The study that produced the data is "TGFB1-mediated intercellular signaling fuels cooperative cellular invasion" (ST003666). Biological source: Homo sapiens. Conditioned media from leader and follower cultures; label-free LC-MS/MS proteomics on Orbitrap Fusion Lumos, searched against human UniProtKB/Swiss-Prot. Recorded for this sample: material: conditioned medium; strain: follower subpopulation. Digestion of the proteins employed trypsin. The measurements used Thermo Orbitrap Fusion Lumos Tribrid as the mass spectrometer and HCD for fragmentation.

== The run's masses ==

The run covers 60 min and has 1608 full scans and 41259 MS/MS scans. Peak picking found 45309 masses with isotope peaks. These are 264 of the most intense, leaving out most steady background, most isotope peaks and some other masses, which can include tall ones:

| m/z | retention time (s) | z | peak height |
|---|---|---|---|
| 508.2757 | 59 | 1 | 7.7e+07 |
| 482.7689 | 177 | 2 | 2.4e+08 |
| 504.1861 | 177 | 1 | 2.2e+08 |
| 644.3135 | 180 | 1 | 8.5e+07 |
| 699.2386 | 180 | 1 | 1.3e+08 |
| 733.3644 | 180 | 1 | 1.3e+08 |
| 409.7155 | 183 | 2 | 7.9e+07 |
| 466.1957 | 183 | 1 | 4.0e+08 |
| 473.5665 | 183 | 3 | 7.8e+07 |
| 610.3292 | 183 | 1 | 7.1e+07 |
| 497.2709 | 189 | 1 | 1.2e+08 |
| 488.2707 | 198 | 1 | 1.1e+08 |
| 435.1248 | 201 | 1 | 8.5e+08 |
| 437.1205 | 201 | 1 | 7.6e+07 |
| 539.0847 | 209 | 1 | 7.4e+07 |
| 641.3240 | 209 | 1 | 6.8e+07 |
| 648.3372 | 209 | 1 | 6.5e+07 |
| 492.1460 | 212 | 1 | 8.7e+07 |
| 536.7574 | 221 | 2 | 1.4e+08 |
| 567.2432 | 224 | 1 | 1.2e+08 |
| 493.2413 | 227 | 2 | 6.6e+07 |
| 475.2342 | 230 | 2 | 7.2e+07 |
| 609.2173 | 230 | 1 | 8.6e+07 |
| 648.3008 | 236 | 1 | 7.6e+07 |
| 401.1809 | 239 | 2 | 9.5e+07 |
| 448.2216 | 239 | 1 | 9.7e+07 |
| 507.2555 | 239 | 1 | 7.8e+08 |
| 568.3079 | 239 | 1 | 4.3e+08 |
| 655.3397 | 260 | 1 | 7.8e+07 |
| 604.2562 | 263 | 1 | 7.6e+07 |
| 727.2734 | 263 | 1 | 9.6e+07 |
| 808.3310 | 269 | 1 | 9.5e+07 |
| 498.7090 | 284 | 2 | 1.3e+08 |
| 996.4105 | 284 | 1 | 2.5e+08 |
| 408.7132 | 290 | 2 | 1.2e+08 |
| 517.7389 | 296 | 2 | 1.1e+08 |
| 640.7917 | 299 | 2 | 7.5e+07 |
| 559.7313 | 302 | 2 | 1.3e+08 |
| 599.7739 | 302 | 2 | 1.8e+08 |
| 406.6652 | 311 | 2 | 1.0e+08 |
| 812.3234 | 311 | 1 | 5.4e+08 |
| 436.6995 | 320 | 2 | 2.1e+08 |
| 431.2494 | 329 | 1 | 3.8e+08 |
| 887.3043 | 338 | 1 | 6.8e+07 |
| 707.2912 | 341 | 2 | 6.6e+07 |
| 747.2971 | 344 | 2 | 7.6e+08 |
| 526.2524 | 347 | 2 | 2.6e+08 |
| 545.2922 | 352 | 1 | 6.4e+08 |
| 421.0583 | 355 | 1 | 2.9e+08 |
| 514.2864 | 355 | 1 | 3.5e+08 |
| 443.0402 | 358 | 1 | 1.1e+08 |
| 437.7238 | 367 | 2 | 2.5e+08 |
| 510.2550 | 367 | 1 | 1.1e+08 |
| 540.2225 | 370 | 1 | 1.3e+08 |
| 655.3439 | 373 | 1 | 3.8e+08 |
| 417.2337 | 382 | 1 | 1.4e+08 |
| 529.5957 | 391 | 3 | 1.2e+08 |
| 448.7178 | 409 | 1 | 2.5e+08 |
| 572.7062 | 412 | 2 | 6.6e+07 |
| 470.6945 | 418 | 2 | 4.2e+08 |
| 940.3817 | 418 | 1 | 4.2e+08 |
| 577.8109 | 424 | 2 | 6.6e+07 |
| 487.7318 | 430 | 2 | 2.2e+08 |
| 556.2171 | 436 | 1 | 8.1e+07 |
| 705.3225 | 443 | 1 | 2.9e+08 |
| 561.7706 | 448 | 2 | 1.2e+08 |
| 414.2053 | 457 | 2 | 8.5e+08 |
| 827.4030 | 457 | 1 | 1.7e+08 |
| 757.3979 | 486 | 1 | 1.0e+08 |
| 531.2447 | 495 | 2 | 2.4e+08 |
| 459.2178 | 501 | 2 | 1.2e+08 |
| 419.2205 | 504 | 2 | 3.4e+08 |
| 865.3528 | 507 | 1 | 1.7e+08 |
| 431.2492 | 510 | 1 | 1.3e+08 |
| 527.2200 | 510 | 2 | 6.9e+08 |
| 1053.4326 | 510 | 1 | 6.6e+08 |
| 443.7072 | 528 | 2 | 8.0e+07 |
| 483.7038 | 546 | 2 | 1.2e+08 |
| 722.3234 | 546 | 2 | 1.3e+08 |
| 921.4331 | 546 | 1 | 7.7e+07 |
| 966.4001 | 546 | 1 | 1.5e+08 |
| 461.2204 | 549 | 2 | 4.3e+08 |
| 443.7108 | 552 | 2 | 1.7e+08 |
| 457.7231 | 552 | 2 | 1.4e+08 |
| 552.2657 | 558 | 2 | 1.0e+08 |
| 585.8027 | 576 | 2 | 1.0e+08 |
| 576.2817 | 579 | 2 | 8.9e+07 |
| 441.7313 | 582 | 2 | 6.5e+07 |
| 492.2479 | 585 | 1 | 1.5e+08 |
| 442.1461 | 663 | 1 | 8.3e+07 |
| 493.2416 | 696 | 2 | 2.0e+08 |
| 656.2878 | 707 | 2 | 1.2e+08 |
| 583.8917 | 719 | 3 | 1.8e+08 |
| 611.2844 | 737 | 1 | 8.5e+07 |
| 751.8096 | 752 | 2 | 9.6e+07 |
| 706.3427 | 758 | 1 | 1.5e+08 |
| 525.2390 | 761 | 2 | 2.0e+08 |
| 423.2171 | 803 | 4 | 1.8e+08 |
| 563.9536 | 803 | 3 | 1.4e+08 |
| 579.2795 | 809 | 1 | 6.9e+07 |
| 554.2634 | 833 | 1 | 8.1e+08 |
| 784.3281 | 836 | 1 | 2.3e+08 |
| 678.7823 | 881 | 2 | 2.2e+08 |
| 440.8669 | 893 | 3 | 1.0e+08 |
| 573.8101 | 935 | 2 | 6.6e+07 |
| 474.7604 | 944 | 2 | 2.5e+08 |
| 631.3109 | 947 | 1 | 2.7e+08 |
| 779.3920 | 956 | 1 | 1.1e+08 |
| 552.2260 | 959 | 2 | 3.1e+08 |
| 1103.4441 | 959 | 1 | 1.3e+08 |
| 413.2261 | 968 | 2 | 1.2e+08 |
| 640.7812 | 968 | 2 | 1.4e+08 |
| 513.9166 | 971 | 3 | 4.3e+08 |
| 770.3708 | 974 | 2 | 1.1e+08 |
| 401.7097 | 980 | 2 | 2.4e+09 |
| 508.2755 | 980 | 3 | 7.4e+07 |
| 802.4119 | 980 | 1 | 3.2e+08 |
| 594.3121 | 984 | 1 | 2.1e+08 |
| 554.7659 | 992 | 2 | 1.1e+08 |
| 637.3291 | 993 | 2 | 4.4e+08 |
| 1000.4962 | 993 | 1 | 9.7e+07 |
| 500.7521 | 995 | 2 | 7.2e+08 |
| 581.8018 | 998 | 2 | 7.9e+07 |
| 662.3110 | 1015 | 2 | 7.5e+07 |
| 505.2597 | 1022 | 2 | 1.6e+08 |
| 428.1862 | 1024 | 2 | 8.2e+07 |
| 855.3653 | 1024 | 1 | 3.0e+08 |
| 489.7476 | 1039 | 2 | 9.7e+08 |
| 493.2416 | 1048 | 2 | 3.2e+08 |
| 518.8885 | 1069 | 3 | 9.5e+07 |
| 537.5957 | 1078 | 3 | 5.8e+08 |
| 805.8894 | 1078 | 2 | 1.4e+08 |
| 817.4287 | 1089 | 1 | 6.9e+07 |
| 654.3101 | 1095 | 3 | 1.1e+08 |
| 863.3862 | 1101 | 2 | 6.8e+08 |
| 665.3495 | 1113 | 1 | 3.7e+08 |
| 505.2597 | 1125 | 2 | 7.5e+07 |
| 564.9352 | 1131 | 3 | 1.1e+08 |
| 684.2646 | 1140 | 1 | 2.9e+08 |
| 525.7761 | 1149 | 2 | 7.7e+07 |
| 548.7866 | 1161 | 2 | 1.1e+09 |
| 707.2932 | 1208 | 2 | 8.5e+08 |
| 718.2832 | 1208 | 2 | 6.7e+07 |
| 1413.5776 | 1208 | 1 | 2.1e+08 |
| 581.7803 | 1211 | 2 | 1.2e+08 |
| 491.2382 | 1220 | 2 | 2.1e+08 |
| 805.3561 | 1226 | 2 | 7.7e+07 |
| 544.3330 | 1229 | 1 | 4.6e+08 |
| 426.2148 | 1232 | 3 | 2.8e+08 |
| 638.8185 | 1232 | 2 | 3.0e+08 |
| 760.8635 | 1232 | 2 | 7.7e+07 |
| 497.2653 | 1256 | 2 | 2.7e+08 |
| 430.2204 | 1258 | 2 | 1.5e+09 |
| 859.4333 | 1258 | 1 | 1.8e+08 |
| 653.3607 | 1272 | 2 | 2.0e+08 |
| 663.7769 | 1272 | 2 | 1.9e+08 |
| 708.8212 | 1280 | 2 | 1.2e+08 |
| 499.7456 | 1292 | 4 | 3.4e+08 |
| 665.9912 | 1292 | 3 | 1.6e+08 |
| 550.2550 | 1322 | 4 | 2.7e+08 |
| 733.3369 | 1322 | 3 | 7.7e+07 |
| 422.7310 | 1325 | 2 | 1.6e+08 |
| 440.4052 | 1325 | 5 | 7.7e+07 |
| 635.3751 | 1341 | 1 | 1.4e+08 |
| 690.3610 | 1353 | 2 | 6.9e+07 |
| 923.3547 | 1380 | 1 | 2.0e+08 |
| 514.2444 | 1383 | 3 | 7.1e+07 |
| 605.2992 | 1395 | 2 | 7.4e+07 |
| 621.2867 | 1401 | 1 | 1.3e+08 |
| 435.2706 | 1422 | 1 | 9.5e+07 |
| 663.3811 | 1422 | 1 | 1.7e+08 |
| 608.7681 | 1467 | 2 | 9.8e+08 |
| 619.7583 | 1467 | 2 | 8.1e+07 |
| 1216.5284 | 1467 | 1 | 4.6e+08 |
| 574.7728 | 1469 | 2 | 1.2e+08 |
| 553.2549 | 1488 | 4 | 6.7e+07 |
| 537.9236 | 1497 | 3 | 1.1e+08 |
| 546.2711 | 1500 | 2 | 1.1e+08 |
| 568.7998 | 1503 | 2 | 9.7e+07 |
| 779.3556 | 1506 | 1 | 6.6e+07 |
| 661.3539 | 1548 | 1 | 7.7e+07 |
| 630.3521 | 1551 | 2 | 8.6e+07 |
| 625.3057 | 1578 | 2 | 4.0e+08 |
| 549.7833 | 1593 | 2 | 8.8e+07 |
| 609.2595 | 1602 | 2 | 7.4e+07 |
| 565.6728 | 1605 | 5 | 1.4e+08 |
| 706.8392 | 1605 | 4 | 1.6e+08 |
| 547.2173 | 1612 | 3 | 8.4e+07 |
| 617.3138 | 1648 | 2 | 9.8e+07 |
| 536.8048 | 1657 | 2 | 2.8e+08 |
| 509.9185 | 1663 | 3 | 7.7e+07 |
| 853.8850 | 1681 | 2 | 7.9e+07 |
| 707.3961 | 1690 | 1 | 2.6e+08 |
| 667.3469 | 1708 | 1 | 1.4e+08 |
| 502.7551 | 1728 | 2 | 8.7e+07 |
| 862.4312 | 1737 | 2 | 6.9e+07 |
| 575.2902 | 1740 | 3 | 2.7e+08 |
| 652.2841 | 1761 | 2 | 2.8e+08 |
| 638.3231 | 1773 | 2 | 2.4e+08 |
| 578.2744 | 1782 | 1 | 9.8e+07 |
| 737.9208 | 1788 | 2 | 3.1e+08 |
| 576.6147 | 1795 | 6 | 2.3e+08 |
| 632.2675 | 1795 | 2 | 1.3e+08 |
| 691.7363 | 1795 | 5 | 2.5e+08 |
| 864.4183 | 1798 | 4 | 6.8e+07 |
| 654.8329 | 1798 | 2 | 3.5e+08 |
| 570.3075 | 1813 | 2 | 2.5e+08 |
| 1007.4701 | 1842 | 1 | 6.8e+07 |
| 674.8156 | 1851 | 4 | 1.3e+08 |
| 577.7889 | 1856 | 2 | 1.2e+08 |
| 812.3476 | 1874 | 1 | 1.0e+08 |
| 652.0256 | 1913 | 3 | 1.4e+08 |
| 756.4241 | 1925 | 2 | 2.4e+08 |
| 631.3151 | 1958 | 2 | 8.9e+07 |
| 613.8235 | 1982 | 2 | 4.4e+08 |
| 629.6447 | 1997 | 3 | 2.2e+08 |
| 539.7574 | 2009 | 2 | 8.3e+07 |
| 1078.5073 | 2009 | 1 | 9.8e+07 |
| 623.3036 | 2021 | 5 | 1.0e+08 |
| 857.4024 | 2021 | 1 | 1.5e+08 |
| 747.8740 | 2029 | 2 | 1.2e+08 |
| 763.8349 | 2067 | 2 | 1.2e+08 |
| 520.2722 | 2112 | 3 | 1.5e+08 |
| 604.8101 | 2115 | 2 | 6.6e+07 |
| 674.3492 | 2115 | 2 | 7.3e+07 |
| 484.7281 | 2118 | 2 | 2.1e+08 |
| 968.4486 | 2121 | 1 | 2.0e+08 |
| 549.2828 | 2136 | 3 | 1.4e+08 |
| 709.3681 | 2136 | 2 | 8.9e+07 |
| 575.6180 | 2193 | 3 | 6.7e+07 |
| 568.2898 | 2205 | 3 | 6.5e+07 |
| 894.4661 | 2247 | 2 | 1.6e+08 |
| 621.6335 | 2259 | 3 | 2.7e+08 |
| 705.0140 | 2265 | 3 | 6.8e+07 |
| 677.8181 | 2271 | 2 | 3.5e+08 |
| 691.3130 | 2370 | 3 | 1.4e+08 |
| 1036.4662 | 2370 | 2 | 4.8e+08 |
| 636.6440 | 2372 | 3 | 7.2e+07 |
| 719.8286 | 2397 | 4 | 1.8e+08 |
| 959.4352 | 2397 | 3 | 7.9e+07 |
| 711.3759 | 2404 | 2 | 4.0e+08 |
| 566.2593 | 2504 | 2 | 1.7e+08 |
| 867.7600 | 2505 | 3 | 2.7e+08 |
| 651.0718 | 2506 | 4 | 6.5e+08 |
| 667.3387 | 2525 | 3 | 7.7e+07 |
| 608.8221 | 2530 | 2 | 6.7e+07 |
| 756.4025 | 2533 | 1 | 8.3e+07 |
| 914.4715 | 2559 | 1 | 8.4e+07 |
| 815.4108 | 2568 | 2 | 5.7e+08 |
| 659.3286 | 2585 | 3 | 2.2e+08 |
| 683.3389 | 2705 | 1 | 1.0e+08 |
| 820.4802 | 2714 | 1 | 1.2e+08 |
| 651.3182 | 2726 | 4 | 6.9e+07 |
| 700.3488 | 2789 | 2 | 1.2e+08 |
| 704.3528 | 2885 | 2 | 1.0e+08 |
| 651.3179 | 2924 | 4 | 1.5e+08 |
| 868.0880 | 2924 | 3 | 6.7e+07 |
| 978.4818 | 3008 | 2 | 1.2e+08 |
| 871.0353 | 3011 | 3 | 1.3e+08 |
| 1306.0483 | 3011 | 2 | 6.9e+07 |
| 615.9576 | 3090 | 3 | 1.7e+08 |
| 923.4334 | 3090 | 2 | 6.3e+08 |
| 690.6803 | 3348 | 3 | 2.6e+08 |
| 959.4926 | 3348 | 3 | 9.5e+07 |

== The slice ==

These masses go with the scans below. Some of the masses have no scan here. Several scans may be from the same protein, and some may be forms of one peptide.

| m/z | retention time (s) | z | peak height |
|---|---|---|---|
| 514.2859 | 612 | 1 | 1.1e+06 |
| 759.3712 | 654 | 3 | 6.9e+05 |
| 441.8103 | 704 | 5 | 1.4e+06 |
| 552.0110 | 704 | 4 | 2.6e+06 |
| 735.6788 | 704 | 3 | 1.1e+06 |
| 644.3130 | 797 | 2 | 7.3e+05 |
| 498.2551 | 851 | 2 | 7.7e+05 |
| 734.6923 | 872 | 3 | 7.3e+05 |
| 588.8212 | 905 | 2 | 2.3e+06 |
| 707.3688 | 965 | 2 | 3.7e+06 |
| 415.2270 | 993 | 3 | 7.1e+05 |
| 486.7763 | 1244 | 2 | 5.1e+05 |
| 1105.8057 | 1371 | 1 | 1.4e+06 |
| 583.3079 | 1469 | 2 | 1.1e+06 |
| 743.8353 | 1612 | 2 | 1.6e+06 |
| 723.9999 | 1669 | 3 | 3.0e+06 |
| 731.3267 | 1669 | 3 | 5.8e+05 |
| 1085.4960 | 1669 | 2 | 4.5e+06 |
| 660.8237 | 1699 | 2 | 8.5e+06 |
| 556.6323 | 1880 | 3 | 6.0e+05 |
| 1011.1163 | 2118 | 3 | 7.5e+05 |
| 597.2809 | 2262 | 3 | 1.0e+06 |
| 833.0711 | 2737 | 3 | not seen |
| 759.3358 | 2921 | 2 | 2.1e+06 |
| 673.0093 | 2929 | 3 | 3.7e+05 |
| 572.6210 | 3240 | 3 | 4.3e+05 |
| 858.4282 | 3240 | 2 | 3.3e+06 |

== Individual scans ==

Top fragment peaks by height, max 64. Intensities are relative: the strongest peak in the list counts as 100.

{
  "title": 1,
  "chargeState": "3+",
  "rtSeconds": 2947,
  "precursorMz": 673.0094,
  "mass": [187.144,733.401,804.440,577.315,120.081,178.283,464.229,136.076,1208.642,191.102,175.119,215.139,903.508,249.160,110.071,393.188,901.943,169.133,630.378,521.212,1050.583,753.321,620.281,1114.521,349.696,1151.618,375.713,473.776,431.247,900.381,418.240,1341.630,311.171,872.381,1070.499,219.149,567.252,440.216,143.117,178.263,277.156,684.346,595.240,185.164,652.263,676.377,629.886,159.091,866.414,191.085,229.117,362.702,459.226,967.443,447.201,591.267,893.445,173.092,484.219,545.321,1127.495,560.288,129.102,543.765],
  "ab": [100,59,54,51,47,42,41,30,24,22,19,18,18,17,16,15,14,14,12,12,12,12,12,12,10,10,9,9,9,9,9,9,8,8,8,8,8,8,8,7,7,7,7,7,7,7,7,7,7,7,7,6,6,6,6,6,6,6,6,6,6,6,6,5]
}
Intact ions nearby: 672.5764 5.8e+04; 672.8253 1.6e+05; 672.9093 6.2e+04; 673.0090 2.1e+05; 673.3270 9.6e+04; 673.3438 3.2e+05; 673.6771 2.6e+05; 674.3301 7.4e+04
Peptide candidates:
#1 TLDDGLGHGTFVAGVIASMR | near certain, 99%
From: Membrane-bound transcription factor site-1 protease (MBTPS1, Q14703)
Explained peaks: 110.071: imm H, 120.081: imm F, 175.119: y1, 187.144: a2, 215.139: b2, 229.117: int. LD, 393.188: y3, 447.201: y4-NH3, 464.229: y4, 484.219: b10(2+), 560.288: y5-NH3, 577.315: y5, 676.377: y6, 733.401: y7, 804.440: y8, 866.414: b9, 893.445: y18-NH3(2+), 901.943: y18(2+), 903.508: y9, 967.443: b10, 1050.583: y10, 1114.521: b11, 1151.618: y11, 1208.642: y12, 1341.630: b14

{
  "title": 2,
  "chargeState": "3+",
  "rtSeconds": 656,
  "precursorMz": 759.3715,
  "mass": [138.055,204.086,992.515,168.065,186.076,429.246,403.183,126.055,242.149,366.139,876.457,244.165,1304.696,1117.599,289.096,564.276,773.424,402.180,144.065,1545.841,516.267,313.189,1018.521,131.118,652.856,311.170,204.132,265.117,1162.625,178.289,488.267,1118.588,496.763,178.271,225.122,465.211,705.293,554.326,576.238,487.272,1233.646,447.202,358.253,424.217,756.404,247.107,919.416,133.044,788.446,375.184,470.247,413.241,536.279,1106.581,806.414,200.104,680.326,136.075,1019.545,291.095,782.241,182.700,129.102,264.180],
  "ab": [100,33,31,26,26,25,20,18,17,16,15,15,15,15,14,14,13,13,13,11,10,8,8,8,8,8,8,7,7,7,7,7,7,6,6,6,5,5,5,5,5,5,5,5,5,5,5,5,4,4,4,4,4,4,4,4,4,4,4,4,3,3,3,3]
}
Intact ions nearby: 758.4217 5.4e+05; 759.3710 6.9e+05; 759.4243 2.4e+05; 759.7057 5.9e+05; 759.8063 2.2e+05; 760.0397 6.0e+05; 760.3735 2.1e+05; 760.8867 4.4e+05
Peptide candidates:
#1 LQAAGLPHT[+730.2644]EVPQGK | very likely, 90%
From: Golgi membrane protein 1 (GOLM1, Q8NBJ4)
Explained peaks: 129.102: y1-H2O, 138.055: oxonium HexNAc fragment, 144.065: oxonium HexNAc fragment, 168.065: oxonium HexNAc-2H2O, 186.076: oxonium HexNAc-H2O, 200.104: int. QA, 204.086: oxonium HexNAc, 204.132: y2, 225.122: b2-NH3, 242.149: b2, 313.189: b3, 366.139: oxonium HexHexNAc, 424.217: b5-NH3, 429.246: y4, 465.211: int. PHTE, 496.763: y9(2+), 554.326: b6, 564.276: int. PHTEV, 652.856: y13(2+), 773.424: Y0(2+), 788.446: b8, 992.515: y9, 1018.521: b10, 1117.599: b11, 1162.625: y11, 1233.646: y12, 1304.696: y13, 1545.841: Y0

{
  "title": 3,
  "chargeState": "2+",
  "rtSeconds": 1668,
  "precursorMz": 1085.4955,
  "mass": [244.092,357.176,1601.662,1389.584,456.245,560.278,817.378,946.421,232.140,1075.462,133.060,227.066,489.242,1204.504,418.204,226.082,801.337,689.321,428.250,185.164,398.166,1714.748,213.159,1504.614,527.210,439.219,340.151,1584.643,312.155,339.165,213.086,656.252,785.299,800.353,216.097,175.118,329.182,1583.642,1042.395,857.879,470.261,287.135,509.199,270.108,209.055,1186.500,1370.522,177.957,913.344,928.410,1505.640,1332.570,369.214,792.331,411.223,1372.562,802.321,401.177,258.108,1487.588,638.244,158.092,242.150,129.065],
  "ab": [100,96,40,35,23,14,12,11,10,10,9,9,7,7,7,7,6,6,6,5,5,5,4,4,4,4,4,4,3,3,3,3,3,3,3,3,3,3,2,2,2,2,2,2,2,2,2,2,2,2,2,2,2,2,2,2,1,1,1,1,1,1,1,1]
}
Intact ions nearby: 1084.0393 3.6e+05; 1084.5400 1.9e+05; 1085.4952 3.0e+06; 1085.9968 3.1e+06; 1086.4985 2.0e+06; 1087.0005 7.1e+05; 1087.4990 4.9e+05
Peptide candidates:
#1 DQLVIPDGQEEEQEAAGEGR | near certain, 99%
From: Golgi membrane protein 1 (GOLM1, Q8NBJ4)
Explained peaks: 129.065: int. AG, 158.092: y1-NH3, 175.118: y1, 185.164: int. LV-CO, 213.086: int. PD, 213.159: int. LV, 216.097: a2, 226.082: b2-H2O, 227.066: b2-NH3, 232.140: y2, 242.150: int. QL, 244.092: b2, 258.108: int. QE, 270.108: int. PDG, 329.182: a3, 339.165: b3-H2O, 340.151: b3-NH3, 357.176: b3, 398.166: int. PDGQ, 401.177: y4-NH3, 418.204: y4, 428.250: a4, 439.219: b4-NH3, 456.245: b4, 489.242: y5, 527.210: int. PDGQE, 560.278: y6, 656.252: int. PDGQEE, 689.321: y7, 792.331: y15-H2O(2+), 800.353: y8-NH3, 801.337: y15(2+), 817.378: y8, 857.879: y16(2+), 928.410: y9-H2O, 946.421: y9, 1075.462: y10, 1186.500: y11-H2O, 1204.504: y11, 1332.570: y12, 1372.562: y13-NH3, 1389.584: y13, 1487.588: y14-NH3, 1504.614: y14, 1583.642: y15-H2O, 1584.643: y15-NH3, 1601.662: y15, 1714.748: y16

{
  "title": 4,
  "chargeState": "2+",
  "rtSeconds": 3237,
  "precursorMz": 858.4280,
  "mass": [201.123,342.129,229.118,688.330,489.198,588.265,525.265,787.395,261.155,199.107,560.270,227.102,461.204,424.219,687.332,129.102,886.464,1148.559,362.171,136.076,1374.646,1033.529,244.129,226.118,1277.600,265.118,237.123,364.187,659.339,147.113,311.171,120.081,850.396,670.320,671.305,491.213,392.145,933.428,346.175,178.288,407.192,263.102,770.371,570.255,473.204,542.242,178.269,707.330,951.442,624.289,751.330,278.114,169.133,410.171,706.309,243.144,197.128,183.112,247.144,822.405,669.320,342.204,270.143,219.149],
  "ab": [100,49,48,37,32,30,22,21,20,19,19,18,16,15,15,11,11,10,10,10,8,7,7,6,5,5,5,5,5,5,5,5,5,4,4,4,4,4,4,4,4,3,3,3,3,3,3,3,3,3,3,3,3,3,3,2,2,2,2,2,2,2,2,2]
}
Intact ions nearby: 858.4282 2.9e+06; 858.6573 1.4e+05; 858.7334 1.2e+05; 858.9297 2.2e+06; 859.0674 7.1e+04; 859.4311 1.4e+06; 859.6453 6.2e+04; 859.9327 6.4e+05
Peptide candidates:
#1 DLLPEDFVVYTYNK | near certain, 99%
From: Disintegrin and metalloproteinase domain-containing protein 9 (ADAM9, Q13443)
Explained peaks: 120.081: imm F, 129.102: y1-H2O, 136.076: imm Y, 147.113: y1, 199.107: int. PE-CO, 201.123: a2, 219.149: int. FV-CO, 227.102: int. PE, 229.118: b2, 237.123: int. YT-CO, 243.144: y2-H2O, 244.129: y2-NH3, 247.144: int. FV, 261.155: y2, 263.102: int. DF, 265.118: int. YT, 278.114: int. YN, 342.129: int. PED, 342.204: b3, 346.175: int. VYT-H2O, 362.171: int. DFV, 364.187: int. VYT, 392.145: int. EDF, 407.192: y3-NH3, 424.219: y3, 489.198: int. PEDF, 491.213: int. EDFV, 525.265: y4, 588.265: int. PEDFV, 670.320: y5-H2O, 671.305: y5-NH3, 687.332: int. PEDFVV, 688.330: y5, 770.371: y6-NH3, 787.395: y6, 886.464: y7, 1033.529: y8, 1148.559: y9, 1277.600: y10, 1374.646: y11

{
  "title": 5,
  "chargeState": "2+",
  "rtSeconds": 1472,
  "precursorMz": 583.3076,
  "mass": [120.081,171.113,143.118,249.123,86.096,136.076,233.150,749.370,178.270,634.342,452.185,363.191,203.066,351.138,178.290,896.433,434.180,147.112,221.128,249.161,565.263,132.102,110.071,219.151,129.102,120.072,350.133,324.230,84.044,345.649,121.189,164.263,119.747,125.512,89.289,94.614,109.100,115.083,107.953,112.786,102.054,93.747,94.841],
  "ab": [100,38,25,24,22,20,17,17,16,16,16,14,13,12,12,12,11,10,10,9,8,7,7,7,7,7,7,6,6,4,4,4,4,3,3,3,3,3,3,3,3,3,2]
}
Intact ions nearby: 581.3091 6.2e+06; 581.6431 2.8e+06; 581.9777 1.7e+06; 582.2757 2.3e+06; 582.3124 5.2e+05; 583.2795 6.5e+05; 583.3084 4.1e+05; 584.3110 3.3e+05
Peptide candidates:
#1 VAVFDTGLSEK | near certain, 99%
From: Membrane-bound transcription factor site-1 protease (MBTPS1, Q14703)
Explained peaks: 84.044: imm E-H2O, 86.096: imm L/I, 102.054: imm E, 120.081: imm F, 129.102: y1-H2O, 143.118: a2, 147.112: y1, 171.113: b2, 363.191: y3, 634.342: y6, 749.370: y7, 896.433: y8

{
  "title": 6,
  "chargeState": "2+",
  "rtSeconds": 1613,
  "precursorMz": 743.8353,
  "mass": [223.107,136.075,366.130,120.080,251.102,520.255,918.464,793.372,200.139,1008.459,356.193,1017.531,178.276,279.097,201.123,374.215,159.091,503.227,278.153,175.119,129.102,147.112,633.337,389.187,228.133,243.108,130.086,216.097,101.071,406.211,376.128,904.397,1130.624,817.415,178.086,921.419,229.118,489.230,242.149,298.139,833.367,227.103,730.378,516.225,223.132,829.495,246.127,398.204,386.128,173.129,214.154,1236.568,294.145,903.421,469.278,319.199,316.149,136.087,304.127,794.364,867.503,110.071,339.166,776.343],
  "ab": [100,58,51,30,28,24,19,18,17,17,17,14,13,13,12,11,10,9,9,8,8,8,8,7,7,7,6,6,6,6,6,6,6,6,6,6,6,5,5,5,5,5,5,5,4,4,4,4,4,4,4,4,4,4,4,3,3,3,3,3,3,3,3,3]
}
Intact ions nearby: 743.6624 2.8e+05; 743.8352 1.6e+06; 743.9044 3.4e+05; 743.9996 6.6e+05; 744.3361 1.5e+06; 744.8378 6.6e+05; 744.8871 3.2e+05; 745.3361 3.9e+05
Peptide candidates:
#1 SYDLSQC[+57.0215]INQMK | near certain, 99%
From: Golgi membrane protein 1 (GOLM1, Q8NBJ4)
Explained peaks: 101.071: imm Q, 129.102: y1-H2O, 130.086: y1-NH3, 136.075: imm Y, 147.112: y1, 173.129: int. LS-CO, 200.139: int. IN-CO, 201.123: int. LS, 216.097: int. SQ, 223.107: a2, 228.133: int. IN, 229.118: int. DL, 243.108: int. NQ, 251.102: b2, 278.153: y2, 279.097: int. YD, 298.139: int. DLS-H2O, 316.149: int. DLS, 356.193: int. INQ, 366.130: b3, 376.128: int. SQC[+57.0215], 389.187: y3-NH3, 406.211: y3, 503.227: y4-NH3, 516.225: int. QC[+57.0215]IN, 520.255: y4, 633.337: y5, 776.343: y6-NH3, 793.372: y6, 904.397: y7-NH3, 921.419: y7, 1008.459: y8, 1236.568: y10

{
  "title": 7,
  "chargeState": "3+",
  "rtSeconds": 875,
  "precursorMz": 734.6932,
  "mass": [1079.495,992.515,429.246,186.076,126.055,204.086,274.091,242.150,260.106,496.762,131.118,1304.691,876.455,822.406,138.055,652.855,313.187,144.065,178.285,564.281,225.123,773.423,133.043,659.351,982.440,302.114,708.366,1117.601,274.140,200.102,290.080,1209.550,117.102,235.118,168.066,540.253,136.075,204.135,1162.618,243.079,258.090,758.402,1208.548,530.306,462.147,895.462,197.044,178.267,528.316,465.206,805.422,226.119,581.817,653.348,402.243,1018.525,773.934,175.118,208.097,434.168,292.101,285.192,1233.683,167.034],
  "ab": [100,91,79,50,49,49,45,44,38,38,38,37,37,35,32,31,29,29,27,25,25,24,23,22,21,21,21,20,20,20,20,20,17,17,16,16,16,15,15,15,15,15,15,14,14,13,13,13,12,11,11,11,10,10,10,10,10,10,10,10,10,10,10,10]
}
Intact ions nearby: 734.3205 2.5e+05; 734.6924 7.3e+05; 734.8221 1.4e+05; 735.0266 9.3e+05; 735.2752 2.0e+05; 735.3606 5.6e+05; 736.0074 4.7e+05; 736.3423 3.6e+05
Peptide candidates:
#1 LQAAGLPHT[+656.2276]EVPQGK | very likely, 90%
From: Golgi membrane protein 1 (GOLM1, Q8NBJ4)
Explained peaks: 138.055: oxonium HexNAc fragment, 144.065: oxonium HexNAc fragment, 168.066: oxonium HexNAc-2H2O, 186.076: oxonium HexNAc-H2O, 200.102: int. QA, 204.086: oxonium HexNAc, 204.135: y2, 225.123: b2-NH3, 226.119: int. PQ, 235.118: int. PH, 242.150: b2, 274.091: oxonium NeuAc-H2O, 285.192: a3, 292.101: oxonium NeuAc, 313.187: b3, 429.246: y4, 465.206: int. PHTE, 496.762: y9(2+), 528.316: y5, 564.281: int. PHTEV, 581.817: y11(2+), 652.855: y13(2+), 708.366: y14-NH3(2+), 758.402: y7, 773.423: Y0(2+), 895.462: y8, 992.515: y9, 1018.525: b10, 1117.601: b11, 1162.618: y11, 1304.691: y13

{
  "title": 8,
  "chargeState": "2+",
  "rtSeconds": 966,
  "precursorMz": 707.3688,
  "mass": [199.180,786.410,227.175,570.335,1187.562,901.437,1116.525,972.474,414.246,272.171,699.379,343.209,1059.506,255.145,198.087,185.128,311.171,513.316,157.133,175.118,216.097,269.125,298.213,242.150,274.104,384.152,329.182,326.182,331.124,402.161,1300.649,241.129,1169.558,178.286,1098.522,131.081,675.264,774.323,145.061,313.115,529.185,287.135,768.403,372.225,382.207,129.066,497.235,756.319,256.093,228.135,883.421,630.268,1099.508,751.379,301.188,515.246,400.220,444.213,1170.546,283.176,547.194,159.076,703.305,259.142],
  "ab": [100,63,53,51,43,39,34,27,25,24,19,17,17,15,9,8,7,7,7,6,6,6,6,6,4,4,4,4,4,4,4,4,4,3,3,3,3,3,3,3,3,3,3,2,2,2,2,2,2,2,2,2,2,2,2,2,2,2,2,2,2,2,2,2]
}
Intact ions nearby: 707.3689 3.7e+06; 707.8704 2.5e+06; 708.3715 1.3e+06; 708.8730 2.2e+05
Peptide candidates:
#1 ILAGSADSEGVAAPR | near certain, 99%
From: ProSAAS (PCSK1N, Q9UHG2)
Explained peaks: 129.066: int. AG, 131.081: int. SA-CO, 145.061: int. GS, 157.133: int. LA-CO, 159.076: int. SA, 175.118: y1, 185.128: int. LA, 198.087: int. AGS-H2O, 199.180: a2, 216.097: int. AGS, 227.175: b2, 228.135: int. GVA, 242.150: int. LAG, 255.145: y2-NH3, 256.093: int. SAD-H2O, 272.171: y2, 274.104: int. SAD, 287.135: int. AGSA, 298.213: b3, 326.182: y3-NH3, 329.182: int. LAGS, 331.124: int. GSAD, 343.209: y3, 414.246: y4, 513.316: y5, 570.335: y6, 699.379: y7, 768.403: y8-H2O, 786.410: y8, 883.421: b10-H2O, 972.474: y10, 1059.506: y11, 1098.522: y12-H2O, 1099.508: y12-NH3, 1116.525: y12, 1169.558: y13-H2O, 1170.546: y13-NH3, 1187.562: y13, 1300.649: y14

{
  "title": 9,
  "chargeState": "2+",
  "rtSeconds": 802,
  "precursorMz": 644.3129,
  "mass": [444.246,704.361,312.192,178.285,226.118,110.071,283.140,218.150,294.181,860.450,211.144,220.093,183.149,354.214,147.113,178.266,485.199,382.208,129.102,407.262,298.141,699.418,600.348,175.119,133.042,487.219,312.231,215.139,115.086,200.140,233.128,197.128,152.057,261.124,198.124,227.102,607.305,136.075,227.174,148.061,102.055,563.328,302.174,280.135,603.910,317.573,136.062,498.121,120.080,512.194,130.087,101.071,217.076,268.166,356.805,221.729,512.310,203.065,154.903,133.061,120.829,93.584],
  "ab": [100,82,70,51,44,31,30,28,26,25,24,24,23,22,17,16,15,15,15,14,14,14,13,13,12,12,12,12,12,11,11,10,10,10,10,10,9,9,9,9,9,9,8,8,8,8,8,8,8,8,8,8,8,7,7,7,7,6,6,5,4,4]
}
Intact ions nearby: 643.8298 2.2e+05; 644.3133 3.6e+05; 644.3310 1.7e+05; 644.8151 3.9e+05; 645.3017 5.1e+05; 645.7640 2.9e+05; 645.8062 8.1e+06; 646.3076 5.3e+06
Peptide candidates:
#1 SDPQGVPYPEAK | near certain, 99%
From: Heat shock protein 105 kDa (HSPH1, Q92598)
Explained peaks: 101.071: imm Q, 102.055: imm E, 129.102: y1-H2O, 130.087: y1-NH3, 136.075: imm Y, 147.113: y1, 200.140: y2-H2O, 203.065: b2, 218.150: y2, 283.140: int. PQG, 298.141: int. PEA, 382.208: int. PQGV, 444.246: y4, 485.199: b5, 487.219: int. PYPE, 607.305: y5, 704.361: y6, 860.450: y8

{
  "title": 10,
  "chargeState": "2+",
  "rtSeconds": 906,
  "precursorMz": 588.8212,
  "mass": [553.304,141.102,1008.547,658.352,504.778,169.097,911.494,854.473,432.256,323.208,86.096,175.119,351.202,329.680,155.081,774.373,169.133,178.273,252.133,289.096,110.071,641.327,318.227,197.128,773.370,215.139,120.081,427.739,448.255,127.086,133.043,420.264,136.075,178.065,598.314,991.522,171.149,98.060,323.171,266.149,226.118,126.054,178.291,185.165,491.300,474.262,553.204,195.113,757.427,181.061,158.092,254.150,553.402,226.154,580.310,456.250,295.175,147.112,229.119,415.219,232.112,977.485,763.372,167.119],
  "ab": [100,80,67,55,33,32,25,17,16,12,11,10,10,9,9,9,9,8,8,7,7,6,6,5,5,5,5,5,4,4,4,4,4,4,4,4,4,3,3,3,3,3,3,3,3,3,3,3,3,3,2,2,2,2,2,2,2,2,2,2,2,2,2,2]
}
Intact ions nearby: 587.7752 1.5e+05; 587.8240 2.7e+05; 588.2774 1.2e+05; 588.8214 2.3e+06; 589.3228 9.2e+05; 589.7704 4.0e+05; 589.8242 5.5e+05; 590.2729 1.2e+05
Peptide candidates:
#1 APPGPVPEGSIR | near certain, 99%
From: Glutathione S-transferase omega-1 (GSTO1, P78417)
Explained peaks: 86.096: imm L/I, 127.086: int. PG-CO, 141.102: a2, 155.081: int. PG, 158.092: y1-NH3, 167.119: int. PP-CO, 169.097: b2, 169.133: int. PV-CO, 175.119: y1, 195.113: int. PP, 197.128: int. PV, 252.133: int. PPG, 254.150: int. GPV, 266.149: b3, 295.175: a4, 323.171: b4, 329.680: y6(2+), 351.202: int. PGPV, 427.739: y8(2+), 432.256: y4, 448.255: int. PPGPV, 456.250: y9(2+), 504.778: y10(2+), 553.304: y11(2+), 580.310: precursor-NH3(2+), 641.327: y6-NH3, 658.352: y6, 757.427: y7, 854.473: y8, 911.494: y9, 991.522: y10-NH3, 1008.547: y10

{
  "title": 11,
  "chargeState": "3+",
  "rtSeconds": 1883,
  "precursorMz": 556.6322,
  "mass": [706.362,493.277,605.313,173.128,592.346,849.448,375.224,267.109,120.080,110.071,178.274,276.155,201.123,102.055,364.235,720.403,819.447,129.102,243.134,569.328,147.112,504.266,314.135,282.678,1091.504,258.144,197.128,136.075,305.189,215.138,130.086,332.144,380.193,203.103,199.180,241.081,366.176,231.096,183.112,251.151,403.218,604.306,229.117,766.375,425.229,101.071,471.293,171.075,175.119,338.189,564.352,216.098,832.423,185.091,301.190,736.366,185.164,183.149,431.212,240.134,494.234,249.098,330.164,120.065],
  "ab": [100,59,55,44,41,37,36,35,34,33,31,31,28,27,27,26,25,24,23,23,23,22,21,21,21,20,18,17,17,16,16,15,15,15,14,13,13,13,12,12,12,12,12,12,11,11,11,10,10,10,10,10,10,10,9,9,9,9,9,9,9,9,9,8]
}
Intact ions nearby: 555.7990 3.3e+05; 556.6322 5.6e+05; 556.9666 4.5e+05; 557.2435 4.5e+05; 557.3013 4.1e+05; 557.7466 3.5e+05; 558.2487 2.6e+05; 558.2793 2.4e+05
Peptide candidates:
#1 LLHEVQELTTEVEK | near certain, 99%
From: Dynactin subunit 2 (DCTN2, Q13561)
Explained peaks: 101.071: imm Q, 102.055: imm E, 110.071: imm H, 129.102: y1-H2O, 130.086: y1-NH3, 147.112: y1, 185.091: int. TT-H2O, 197.128: int. LT-H2O, 199.180: a2, 201.123: int. EV-CO, 203.103: int. TT, 215.138: int. LT, 229.117: int. EV, 231.096: int. TE, 243.134: int. EL, 249.098: int. HE-H2O, 251.151: int. LH, 258.144: y2-H2O, 267.109: int. HE, 276.155: y2, 314.135: int. TTE-H2O, 330.164: int. TEV, 332.144: int. TTE, 364.235: b3, 366.176: int. HEV, 375.224: y3, 380.193: int. LHE, 425.229: b7(2+), 431.212: int. TTEV, 493.277: b4, 494.234: int. HEVQ, 504.266: y4, 564.352: a5, 592.346: b5, 605.313: y5, 706.362: y6, 720.403: b6, 819.447: y7, 832.423: b7-NH3, 849.448: b7

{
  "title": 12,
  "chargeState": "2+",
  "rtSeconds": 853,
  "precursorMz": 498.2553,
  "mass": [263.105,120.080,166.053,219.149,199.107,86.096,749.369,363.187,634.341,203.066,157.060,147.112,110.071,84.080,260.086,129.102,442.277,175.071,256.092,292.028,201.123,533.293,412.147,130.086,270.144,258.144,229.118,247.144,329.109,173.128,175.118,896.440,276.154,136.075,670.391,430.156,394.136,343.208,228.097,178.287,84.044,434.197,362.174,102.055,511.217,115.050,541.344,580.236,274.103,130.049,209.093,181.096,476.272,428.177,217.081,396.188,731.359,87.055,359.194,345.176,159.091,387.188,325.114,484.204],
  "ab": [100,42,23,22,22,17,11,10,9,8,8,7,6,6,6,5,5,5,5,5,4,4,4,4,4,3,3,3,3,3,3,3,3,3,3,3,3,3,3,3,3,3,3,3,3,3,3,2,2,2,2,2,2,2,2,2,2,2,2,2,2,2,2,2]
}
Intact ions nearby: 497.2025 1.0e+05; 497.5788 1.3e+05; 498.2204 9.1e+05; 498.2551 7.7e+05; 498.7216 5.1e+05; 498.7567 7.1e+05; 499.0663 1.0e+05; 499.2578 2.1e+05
Compared with scan 5, this peptide measures about 170.10 Da lighter. Shared peaks include scan 5's y1, y3, y6, y7 and y8.
Peptide candidates:
#1 VFDTGLSEK | near certain, 99%
From: Membrane-bound transcription factor site-1 protease (MBTPS1, Q14703)
Explained peaks: 84.044: imm E-H2O, 84.080: imm K-NH3, 86.096: imm L/I, 102.055: imm E, 120.080: imm F, 129.102: y1-H2O, 130.086: y1-NH3, 147.112: y1, 219.149: a2, 247.144: b2, 256.092: int. DTG-H2O, 258.144: y2-H2O, 274.103: int. DTG, 276.154: y2, 345.176: y3-H2O, 359.194: int. TGLS, 362.174: b3, 363.187: y3, 387.188: int. DTGL, 476.272: y4, 533.293: y5, 634.341: y6, 731.359: y7-H2O, 749.369: y7, 896.440: y8

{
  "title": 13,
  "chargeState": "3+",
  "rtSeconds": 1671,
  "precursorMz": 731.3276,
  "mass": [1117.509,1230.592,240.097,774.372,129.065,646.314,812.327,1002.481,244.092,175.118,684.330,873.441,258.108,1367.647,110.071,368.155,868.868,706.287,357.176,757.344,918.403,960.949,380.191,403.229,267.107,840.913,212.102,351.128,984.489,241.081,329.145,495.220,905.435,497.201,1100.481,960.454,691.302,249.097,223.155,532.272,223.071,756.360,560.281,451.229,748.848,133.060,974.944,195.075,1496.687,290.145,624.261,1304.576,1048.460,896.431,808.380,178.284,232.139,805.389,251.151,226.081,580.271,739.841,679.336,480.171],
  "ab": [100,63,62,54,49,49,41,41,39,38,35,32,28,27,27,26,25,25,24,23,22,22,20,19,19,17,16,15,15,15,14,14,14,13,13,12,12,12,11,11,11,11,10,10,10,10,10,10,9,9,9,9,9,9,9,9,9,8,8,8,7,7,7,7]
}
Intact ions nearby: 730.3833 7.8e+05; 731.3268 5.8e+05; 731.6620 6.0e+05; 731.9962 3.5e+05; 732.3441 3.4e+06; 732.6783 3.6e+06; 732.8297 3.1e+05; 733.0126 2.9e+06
Peptide candidates:
#1 DQLVIPDGQEEEQEAAGEGR + a sodium ion in place of a proton (+21.982 Da) (site open) | toss-up, 40%
From: Golgi membrane protein 1 (GOLM1, Q8NBJ4), if the peptide is right
Explained peaks: 175.118: y1, 226.081: b2-H2O, 232.139: y2, 240.097: int. AGE-H2O, 244.092: b2, 258.108: int. AGE, 329.145: int. QEA, 357.176: b3, 560.281: y6, 706.287: y13(2+), 812.327: y15(2+), 868.868: y16(2+), 918.403: y17(2+), 974.944: y18(2+), 1100.481: b10-NH3, 1117.509: b10

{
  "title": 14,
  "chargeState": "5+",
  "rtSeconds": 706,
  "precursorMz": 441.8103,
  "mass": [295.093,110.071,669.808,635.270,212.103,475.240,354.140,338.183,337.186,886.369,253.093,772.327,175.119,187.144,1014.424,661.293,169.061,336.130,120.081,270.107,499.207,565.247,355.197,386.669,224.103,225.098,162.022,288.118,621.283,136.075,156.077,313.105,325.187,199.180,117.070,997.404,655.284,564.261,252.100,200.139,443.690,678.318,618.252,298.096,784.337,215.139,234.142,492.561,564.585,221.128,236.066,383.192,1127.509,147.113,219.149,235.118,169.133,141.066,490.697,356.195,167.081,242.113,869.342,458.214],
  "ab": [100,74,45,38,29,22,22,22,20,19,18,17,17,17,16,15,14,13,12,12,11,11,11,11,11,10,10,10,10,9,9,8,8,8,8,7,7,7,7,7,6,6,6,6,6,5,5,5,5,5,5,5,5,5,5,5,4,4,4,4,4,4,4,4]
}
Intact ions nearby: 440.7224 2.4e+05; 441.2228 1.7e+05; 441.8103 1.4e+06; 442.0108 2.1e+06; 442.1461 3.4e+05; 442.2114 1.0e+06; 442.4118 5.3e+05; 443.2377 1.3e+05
Peptide candidates:
#1 EGTLITDHPNIQNHC[+57.0215]HYR | near certain, 99%
From: Disintegrin and metalloproteinase domain-containing protein 9 (ADAM9, Q13443)
Explained peaks: 110.071: imm H, 136.075: imm Y, 169.061: b2-H2O, 175.119: y1, 187.144: int. TL-CO, 212.103: int. PN, 215.139: int. TL, 225.098: int. DH-CO, 235.118: int. HP, 253.093: int. DH, 270.107: b3-H2O, 288.118: b3, 298.096: int. HC[+57.0215], 325.187: int. PNI, 336.130: int. TDH-H2O, 338.183: y2, 354.140: int. TDH, 356.195: int. NIQ, 383.192: b4-H2O, 386.669: y5(2+), 443.690: y6(2+), 458.214: y3-NH3, 475.240: y3, 492.561: y11(3+), 499.207: y7-NH3(2+), 564.261: y8(2+), 564.585: y13(3+), 621.283: y9(2+), 635.270: y4, 661.293: y10-NH3(2+), 669.808: y10(2+), 772.327: y5, 869.342: y6-NH3, 886.369: y6, 997.404: y7-NH3, 1014.424: y7, 1127.509: y8

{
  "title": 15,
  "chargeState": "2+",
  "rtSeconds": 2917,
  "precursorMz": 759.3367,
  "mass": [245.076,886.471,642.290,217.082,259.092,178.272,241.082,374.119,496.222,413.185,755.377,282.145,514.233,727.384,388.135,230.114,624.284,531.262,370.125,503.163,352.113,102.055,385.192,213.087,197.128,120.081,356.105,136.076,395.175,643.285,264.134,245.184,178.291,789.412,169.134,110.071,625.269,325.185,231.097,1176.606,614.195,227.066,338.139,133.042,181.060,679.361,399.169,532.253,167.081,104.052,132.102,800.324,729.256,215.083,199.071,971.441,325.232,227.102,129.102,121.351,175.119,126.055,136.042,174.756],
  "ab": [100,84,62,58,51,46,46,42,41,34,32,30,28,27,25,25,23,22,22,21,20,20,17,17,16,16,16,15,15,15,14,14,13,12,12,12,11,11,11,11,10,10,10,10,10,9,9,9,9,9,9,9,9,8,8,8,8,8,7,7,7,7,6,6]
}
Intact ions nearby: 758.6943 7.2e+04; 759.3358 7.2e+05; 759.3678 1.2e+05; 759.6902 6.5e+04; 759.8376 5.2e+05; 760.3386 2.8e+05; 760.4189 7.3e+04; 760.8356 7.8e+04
Peptide candidates:
#1 DEEEEPPSMTQLL | near certain, 99%
From: Disintegrin and metalloproteinase domain-containing protein 9 (ADAM9, Q13443)
Explained peaks: 102.055: imm E, 104.052: imm M, 132.102: y1, 217.082: a2, 227.066: b2-H2O, 245.076: b2, 245.184: y2, 264.134: int. PPS-H2O, 282.145: int. PPS, 356.105: b3-H2O, 370.125: int. EEE-H2O, 374.119: b3, 388.135: int. EEE, 413.185: int. PPSM, 503.163: b4, 514.233: int. PPSMT, 614.195: b5-H2O, 642.290: int. PPSMTQ, 729.256: b6, 789.412: y7, 886.471: y8

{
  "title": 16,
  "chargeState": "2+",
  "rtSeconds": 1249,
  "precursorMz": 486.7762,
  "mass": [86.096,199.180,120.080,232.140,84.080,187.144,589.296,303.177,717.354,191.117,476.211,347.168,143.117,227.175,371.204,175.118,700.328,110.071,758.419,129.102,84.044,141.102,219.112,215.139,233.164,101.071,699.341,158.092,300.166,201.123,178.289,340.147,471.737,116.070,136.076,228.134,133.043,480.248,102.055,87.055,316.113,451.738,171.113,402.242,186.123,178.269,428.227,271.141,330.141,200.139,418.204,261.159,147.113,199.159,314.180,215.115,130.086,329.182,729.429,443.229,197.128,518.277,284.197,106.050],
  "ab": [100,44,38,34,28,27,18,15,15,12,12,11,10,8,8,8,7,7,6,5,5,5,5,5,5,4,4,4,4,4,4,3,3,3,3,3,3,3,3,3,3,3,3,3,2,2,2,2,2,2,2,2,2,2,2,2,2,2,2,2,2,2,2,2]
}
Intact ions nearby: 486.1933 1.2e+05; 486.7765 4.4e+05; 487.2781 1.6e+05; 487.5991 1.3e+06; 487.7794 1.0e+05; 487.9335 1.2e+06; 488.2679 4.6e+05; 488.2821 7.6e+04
Peptide candidates:
#1 TINLLDQR | toss-up, 40%
From: Golgi membrane protein 1 (GOLM1, Q8NBJ4), if the peptide is right
Explained peaks: 84.044: imm Q-NH3, 86.096: imm L/I, 87.055: imm N, 101.071: imm Q, 158.092: y1-NH3, 175.118: y1, 187.144: a2, 197.128: b2-H2O, 215.139: b2, 303.177: y2, 314.180: y5-NH3(2+), 329.182: b3, 418.204: y3, 758.419: y6

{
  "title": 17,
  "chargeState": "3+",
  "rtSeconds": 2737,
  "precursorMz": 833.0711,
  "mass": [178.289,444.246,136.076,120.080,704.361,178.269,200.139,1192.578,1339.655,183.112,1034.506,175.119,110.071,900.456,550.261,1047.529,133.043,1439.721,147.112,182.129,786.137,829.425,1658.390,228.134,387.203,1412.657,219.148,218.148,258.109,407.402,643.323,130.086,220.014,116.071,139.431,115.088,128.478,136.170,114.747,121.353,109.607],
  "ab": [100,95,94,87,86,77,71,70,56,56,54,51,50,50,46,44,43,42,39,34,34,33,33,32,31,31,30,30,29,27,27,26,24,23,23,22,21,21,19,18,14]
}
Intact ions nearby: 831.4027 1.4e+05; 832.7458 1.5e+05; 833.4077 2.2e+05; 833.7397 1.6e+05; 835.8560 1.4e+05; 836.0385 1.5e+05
Relative to scan 9, the neutral mass is about 1209.58 Da heavier. The peaks in common include scan 9's y1, y2, y4 and y6. Shifted by that mass: scan 9's b2 to 1412.657 (b12 here).
Peptide candidates:
#1 RGPFELEAFYSDPQGVPYPEAK | very likely, 90%
From: Heat shock protein 105 kDa (HSPH1, Q92598)
Explained peaks: 120.080: imm F, 130.086: y1-NH3, 136.076: imm Y, 147.112: y1, 200.139: y2-H2O, 218.148: y2, 444.246: y4, 704.361: y6, 829.425: b7, 900.456: b8, 1047.529: b9, 1192.578: b10-H2O, 1412.657: b12

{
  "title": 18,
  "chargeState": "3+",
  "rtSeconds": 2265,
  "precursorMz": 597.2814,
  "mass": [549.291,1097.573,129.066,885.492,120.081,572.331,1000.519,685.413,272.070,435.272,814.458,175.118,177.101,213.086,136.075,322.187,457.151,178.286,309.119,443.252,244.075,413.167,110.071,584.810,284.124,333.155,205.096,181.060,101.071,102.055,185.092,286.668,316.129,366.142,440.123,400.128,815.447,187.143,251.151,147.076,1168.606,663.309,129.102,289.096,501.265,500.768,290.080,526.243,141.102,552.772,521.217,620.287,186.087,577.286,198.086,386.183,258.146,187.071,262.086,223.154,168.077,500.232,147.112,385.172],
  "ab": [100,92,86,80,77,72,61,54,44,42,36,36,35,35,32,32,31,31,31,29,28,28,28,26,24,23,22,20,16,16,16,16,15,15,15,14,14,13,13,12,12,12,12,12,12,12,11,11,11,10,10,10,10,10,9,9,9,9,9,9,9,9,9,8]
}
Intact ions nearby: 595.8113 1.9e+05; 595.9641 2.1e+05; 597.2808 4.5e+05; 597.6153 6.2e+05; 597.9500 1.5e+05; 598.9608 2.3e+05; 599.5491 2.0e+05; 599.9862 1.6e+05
Peptide candidates:
#1 EC[+57.0215]QGFAPDAELHIFR | near certain, 99%
From: Membrane-bound transcription factor site-1 protease (MBTPS1, Q14703)
Explained peaks: 101.071: imm Q, 102.055: a1, 110.071: imm H, 120.081: imm F, 175.118: y1, 177.101: int. GF-CO, 185.092: int. PD-CO, 186.087: int. QG, 187.071: int. DA, 205.096: int. GF, 213.086: int. PD, 223.154: int. LH-CO, 251.151: int. LH, 262.086: a2, 272.070: b2-H2O, 284.124: int. APD, 286.668: y4(2+), 289.096: int. C[+57.0215]Q, 290.080: b2, 322.187: y2, 333.155: int. QGF, 400.128: b3-H2O, 413.167: int. PDAE, 435.272: y3, 443.252: y7(2+), 457.151: b4-H2O, 500.768: y8(2+), 549.291: y9(2+), 572.331: y4, 584.810: y10(2+), 663.309: int. PDAELH, 685.413: y5, 814.458: y6, 885.492: y7, 1000.519: y8, 1097.573: y9, 1168.606: y10

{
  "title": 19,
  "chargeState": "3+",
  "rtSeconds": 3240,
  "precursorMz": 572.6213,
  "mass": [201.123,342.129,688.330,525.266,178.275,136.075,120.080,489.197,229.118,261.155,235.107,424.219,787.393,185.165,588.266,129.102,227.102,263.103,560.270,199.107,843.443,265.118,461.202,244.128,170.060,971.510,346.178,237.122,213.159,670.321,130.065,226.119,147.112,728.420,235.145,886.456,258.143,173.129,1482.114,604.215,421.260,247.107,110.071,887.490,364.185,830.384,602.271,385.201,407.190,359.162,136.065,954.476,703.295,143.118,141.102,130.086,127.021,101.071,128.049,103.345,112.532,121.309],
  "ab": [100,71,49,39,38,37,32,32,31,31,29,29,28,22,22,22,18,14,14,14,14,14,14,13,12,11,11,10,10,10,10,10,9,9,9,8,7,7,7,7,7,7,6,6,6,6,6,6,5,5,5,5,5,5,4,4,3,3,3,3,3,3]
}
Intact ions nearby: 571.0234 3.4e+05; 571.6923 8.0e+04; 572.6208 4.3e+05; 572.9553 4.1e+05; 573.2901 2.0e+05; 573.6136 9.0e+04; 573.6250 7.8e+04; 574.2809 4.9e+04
Same neutral mass as scan 4, at another charge and at about the same time. Recurring here: that scan's b2, y1, y2, y3, y4, y5 and y6.
Peptide candidates:
#1 DLLPEDFVVYTYNK | near certain, 99%
From: Disintegrin and metalloproteinase domain-containing protein 9 (ADAM9, Q13443)
Explained peaks: 120.080: imm F, 129.102: y1-H2O, 130.086: y1-NH3, 136.075: imm Y, 147.112: y1, 199.107: int. PE-CO, 201.123: a2, 227.102: int. PE, 229.118: b2, 235.107: int. DF-CO, 237.122: int. YT-CO, 244.128: y2-NH3, 247.107: int. YT-H2O, 261.155: y2, 263.103: int. DF, 265.118: int. YT, 342.129: int. PED, 346.178: int. VYT-H2O, 364.185: int. VYT, 385.201: y6-H2O(2+), 407.190: y3-NH3, 424.219: y3, 489.197: int. PEDF, 525.266: y4, 588.266: int. PEDFV, 670.321: y5-H2O, 688.330: y5, 787.393: y6, 830.384: b7

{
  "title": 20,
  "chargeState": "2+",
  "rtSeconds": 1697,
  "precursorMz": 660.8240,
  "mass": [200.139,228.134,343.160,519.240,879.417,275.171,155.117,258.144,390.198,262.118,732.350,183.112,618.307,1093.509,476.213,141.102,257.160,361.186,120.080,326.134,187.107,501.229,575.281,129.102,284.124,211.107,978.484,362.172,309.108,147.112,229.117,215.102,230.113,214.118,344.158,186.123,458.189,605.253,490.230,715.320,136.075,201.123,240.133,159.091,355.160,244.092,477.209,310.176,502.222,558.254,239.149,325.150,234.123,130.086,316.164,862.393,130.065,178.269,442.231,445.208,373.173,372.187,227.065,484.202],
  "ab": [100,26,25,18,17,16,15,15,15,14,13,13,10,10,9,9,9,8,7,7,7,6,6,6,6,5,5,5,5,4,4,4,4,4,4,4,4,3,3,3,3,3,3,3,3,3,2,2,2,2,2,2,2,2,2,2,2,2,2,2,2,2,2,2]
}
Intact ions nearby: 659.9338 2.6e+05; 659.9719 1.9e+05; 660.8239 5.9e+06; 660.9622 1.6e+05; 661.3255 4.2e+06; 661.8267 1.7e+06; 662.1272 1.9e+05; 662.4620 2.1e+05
Peptide candidates:
#1 NIDVFNVEDQK | near certain, 99%
From: Golgi membrane protein 1 (GOLM1, Q8NBJ4)
Explained peaks: 120.080: imm F, 129.102: y1-H2O, 130.086: y1-NH3, 147.112: y1, 186.123: int. NV-CO, 187.107: int. DV-CO, 200.139: a2, 201.123: int. ID-CO, 211.107: b2-NH3, 214.118: int. NV, 215.102: int. DV, 228.134: b2, 229.117: int. ID, 234.123: int. FN-CO, 244.092: int. DQ, 257.160: y2-H2O, 258.144: y2-NH3, 262.118: int. FN, 275.171: y2, 325.150: b3-H2O, 326.134: b3-NH3, 343.160: b3, 361.186: int. VFN, 362.172: int. DVF, 372.187: y3-H2O, 373.173: y3-NH3, 390.198: y3, 442.231: b4, 458.189: int. NVED, 476.213: int. DVFN, 490.230: int. FNVE, 501.229: y4-H2O, 519.240: y4, 618.307: y5, 715.320: y6-NH3, 732.350: y6, 862.393: y7-NH3, 879.417: y7, 978.484: y8, 1093.509: y9

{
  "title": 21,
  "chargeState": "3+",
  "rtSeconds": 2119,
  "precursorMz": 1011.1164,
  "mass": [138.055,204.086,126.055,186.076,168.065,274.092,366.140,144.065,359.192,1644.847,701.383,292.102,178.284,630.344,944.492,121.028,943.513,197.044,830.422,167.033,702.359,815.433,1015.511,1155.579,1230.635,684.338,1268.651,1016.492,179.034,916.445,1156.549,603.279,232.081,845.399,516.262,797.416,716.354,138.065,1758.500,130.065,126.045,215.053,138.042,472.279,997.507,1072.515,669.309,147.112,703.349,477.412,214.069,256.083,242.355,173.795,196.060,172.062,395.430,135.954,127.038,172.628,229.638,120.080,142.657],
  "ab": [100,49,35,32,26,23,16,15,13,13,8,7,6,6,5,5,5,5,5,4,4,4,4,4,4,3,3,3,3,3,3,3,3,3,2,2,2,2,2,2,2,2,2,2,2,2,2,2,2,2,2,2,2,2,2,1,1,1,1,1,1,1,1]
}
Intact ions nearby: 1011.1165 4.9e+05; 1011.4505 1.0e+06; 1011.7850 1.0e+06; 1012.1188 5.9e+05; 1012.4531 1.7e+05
Peptide candidates: unknown

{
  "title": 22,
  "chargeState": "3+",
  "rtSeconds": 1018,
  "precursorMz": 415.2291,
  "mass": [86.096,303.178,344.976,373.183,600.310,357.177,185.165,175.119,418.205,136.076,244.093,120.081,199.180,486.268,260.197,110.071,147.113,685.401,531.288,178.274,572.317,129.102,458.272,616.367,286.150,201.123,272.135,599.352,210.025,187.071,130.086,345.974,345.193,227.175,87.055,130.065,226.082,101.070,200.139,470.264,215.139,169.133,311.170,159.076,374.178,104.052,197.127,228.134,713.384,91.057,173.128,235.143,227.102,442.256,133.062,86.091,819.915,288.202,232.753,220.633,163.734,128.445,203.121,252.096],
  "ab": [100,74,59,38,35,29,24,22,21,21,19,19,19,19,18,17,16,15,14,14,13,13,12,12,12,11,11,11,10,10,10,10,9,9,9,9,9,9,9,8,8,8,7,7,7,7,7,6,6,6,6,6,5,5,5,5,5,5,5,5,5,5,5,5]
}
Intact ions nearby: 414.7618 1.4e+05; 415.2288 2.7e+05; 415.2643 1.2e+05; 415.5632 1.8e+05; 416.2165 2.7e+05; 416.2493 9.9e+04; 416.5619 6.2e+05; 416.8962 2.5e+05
Peptide candidates:
#1 RDTINLLDQR | near certain, 99%
From: Golgi membrane protein 1 (GOLM1, Q8NBJ4)
Explained peaks: 86.096: imm L/I, 87.055: imm N, 101.070: imm Q, 175.119: y1, 272.135: b2, 286.150: y2-NH3, 303.178: y2, 357.177: int. LDQ, 373.183: b3, 418.205: y3, 458.272: a4, 470.264: int. LLDQ, 486.268: b4, 531.288: y4, 572.317: a5, 600.310: b5

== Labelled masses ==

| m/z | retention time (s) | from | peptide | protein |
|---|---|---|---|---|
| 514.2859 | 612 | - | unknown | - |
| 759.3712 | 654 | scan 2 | LQAAGLPHT[+730.2644]EVPQGK | GOLM1 |
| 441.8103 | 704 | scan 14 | EGTLITDHPNIQNHC[+57.0215]HYR | ADAM9 |
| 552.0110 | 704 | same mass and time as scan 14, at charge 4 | EGTLITDHPNIQNHC[+57.0215]HYR | ADAM9 |
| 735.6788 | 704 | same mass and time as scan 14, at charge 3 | EGTLITDHPNIQNHC[+57.0215]HYR | ADAM9 |
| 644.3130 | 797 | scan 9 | SDPQGVPYPEAK | HSPH1 |
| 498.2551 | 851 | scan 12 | VFDTGLSEK | MBTPS1 |
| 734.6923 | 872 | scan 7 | LQAAGLPHT[+656.2276]EVPQGK | GOLM1 |
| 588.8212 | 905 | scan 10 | APPGPVPEGSIR | GSTO1 |
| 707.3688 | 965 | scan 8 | ILAGSADSEGVAAPR | PCSK1N |
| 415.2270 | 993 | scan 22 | RDTINLLDQR | GOLM1 |
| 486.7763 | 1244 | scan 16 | TINLLDQR (only a guess) | GOLM1, if the peptide is right |
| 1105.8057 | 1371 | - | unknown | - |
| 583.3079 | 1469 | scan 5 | VAVFDTGLSEK | MBTPS1 |
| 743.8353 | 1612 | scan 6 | SYDLSQC[+57.0215]INQMK | GOLM1 |
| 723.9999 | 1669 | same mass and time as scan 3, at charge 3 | DQLVIPDGQEEEQEAAGEGR | GOLM1 |
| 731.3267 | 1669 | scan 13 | DQLVIPDGQEEEQEAAGEGR plus a sodium ion in place of a proton (+21.982 Da), site not determined (only a guess) | GOLM1, if the peptide is right |
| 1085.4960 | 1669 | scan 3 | DQLVIPDGQEEEQEAAGEGR | GOLM1 |
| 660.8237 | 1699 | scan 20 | NIDVFNVEDQK | GOLM1 |
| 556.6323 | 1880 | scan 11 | LLHEVQELTTEVEK | DCTN2 |
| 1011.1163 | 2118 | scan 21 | unknown | - |
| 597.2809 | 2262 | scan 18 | EC[+57.0215]QGFAPDAELHIFR | MBTPS1 |
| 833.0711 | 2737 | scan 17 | RGPFELEAFYSDPQGVPYPEAK | HSPH1 |
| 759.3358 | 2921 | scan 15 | DEEEEPPSMTQLL | ADAM9 |
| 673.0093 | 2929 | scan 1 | TLDDGLGHGTFVAGVIASMR | MBTPS1 |
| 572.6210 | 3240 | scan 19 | DLLPEDFVVYTYNK | ADAM9 |
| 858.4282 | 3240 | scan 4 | DLLPEDFVVYTYNK | ADAM9 |

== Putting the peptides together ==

- Scans 1, 5, 12 and 18: 4 peptides of Membrane-bound transcription factor site-1 protease (MBTPS1, Q14703). These scans cover residues 214-224 and 242-276 of its 1052 residues.
- Scans 2, 3, 6, 7, 20 and 22: 5 peptides of Golgi membrane protein 1 (GOLM1, Q8NBJ4). These scans cover residues 153-164, 210-224, 321-340 and 374-394 of its 401 residues. Scans 13 and 16 may belong here too.
- Scans 4, 14, 15 and 19: 3 peptides of Disintegrin and metalloproteinase domain-containing protein 9 (ADAM9, Q13443). These scans cover residues 86-117 and 189-201 of its 819 residues.
- Scans 9 and 17: 2 peptides of Heat shock protein 105 kDa (HSPH1, Q92598). These scans cover residues 437-458 of its 858 residues.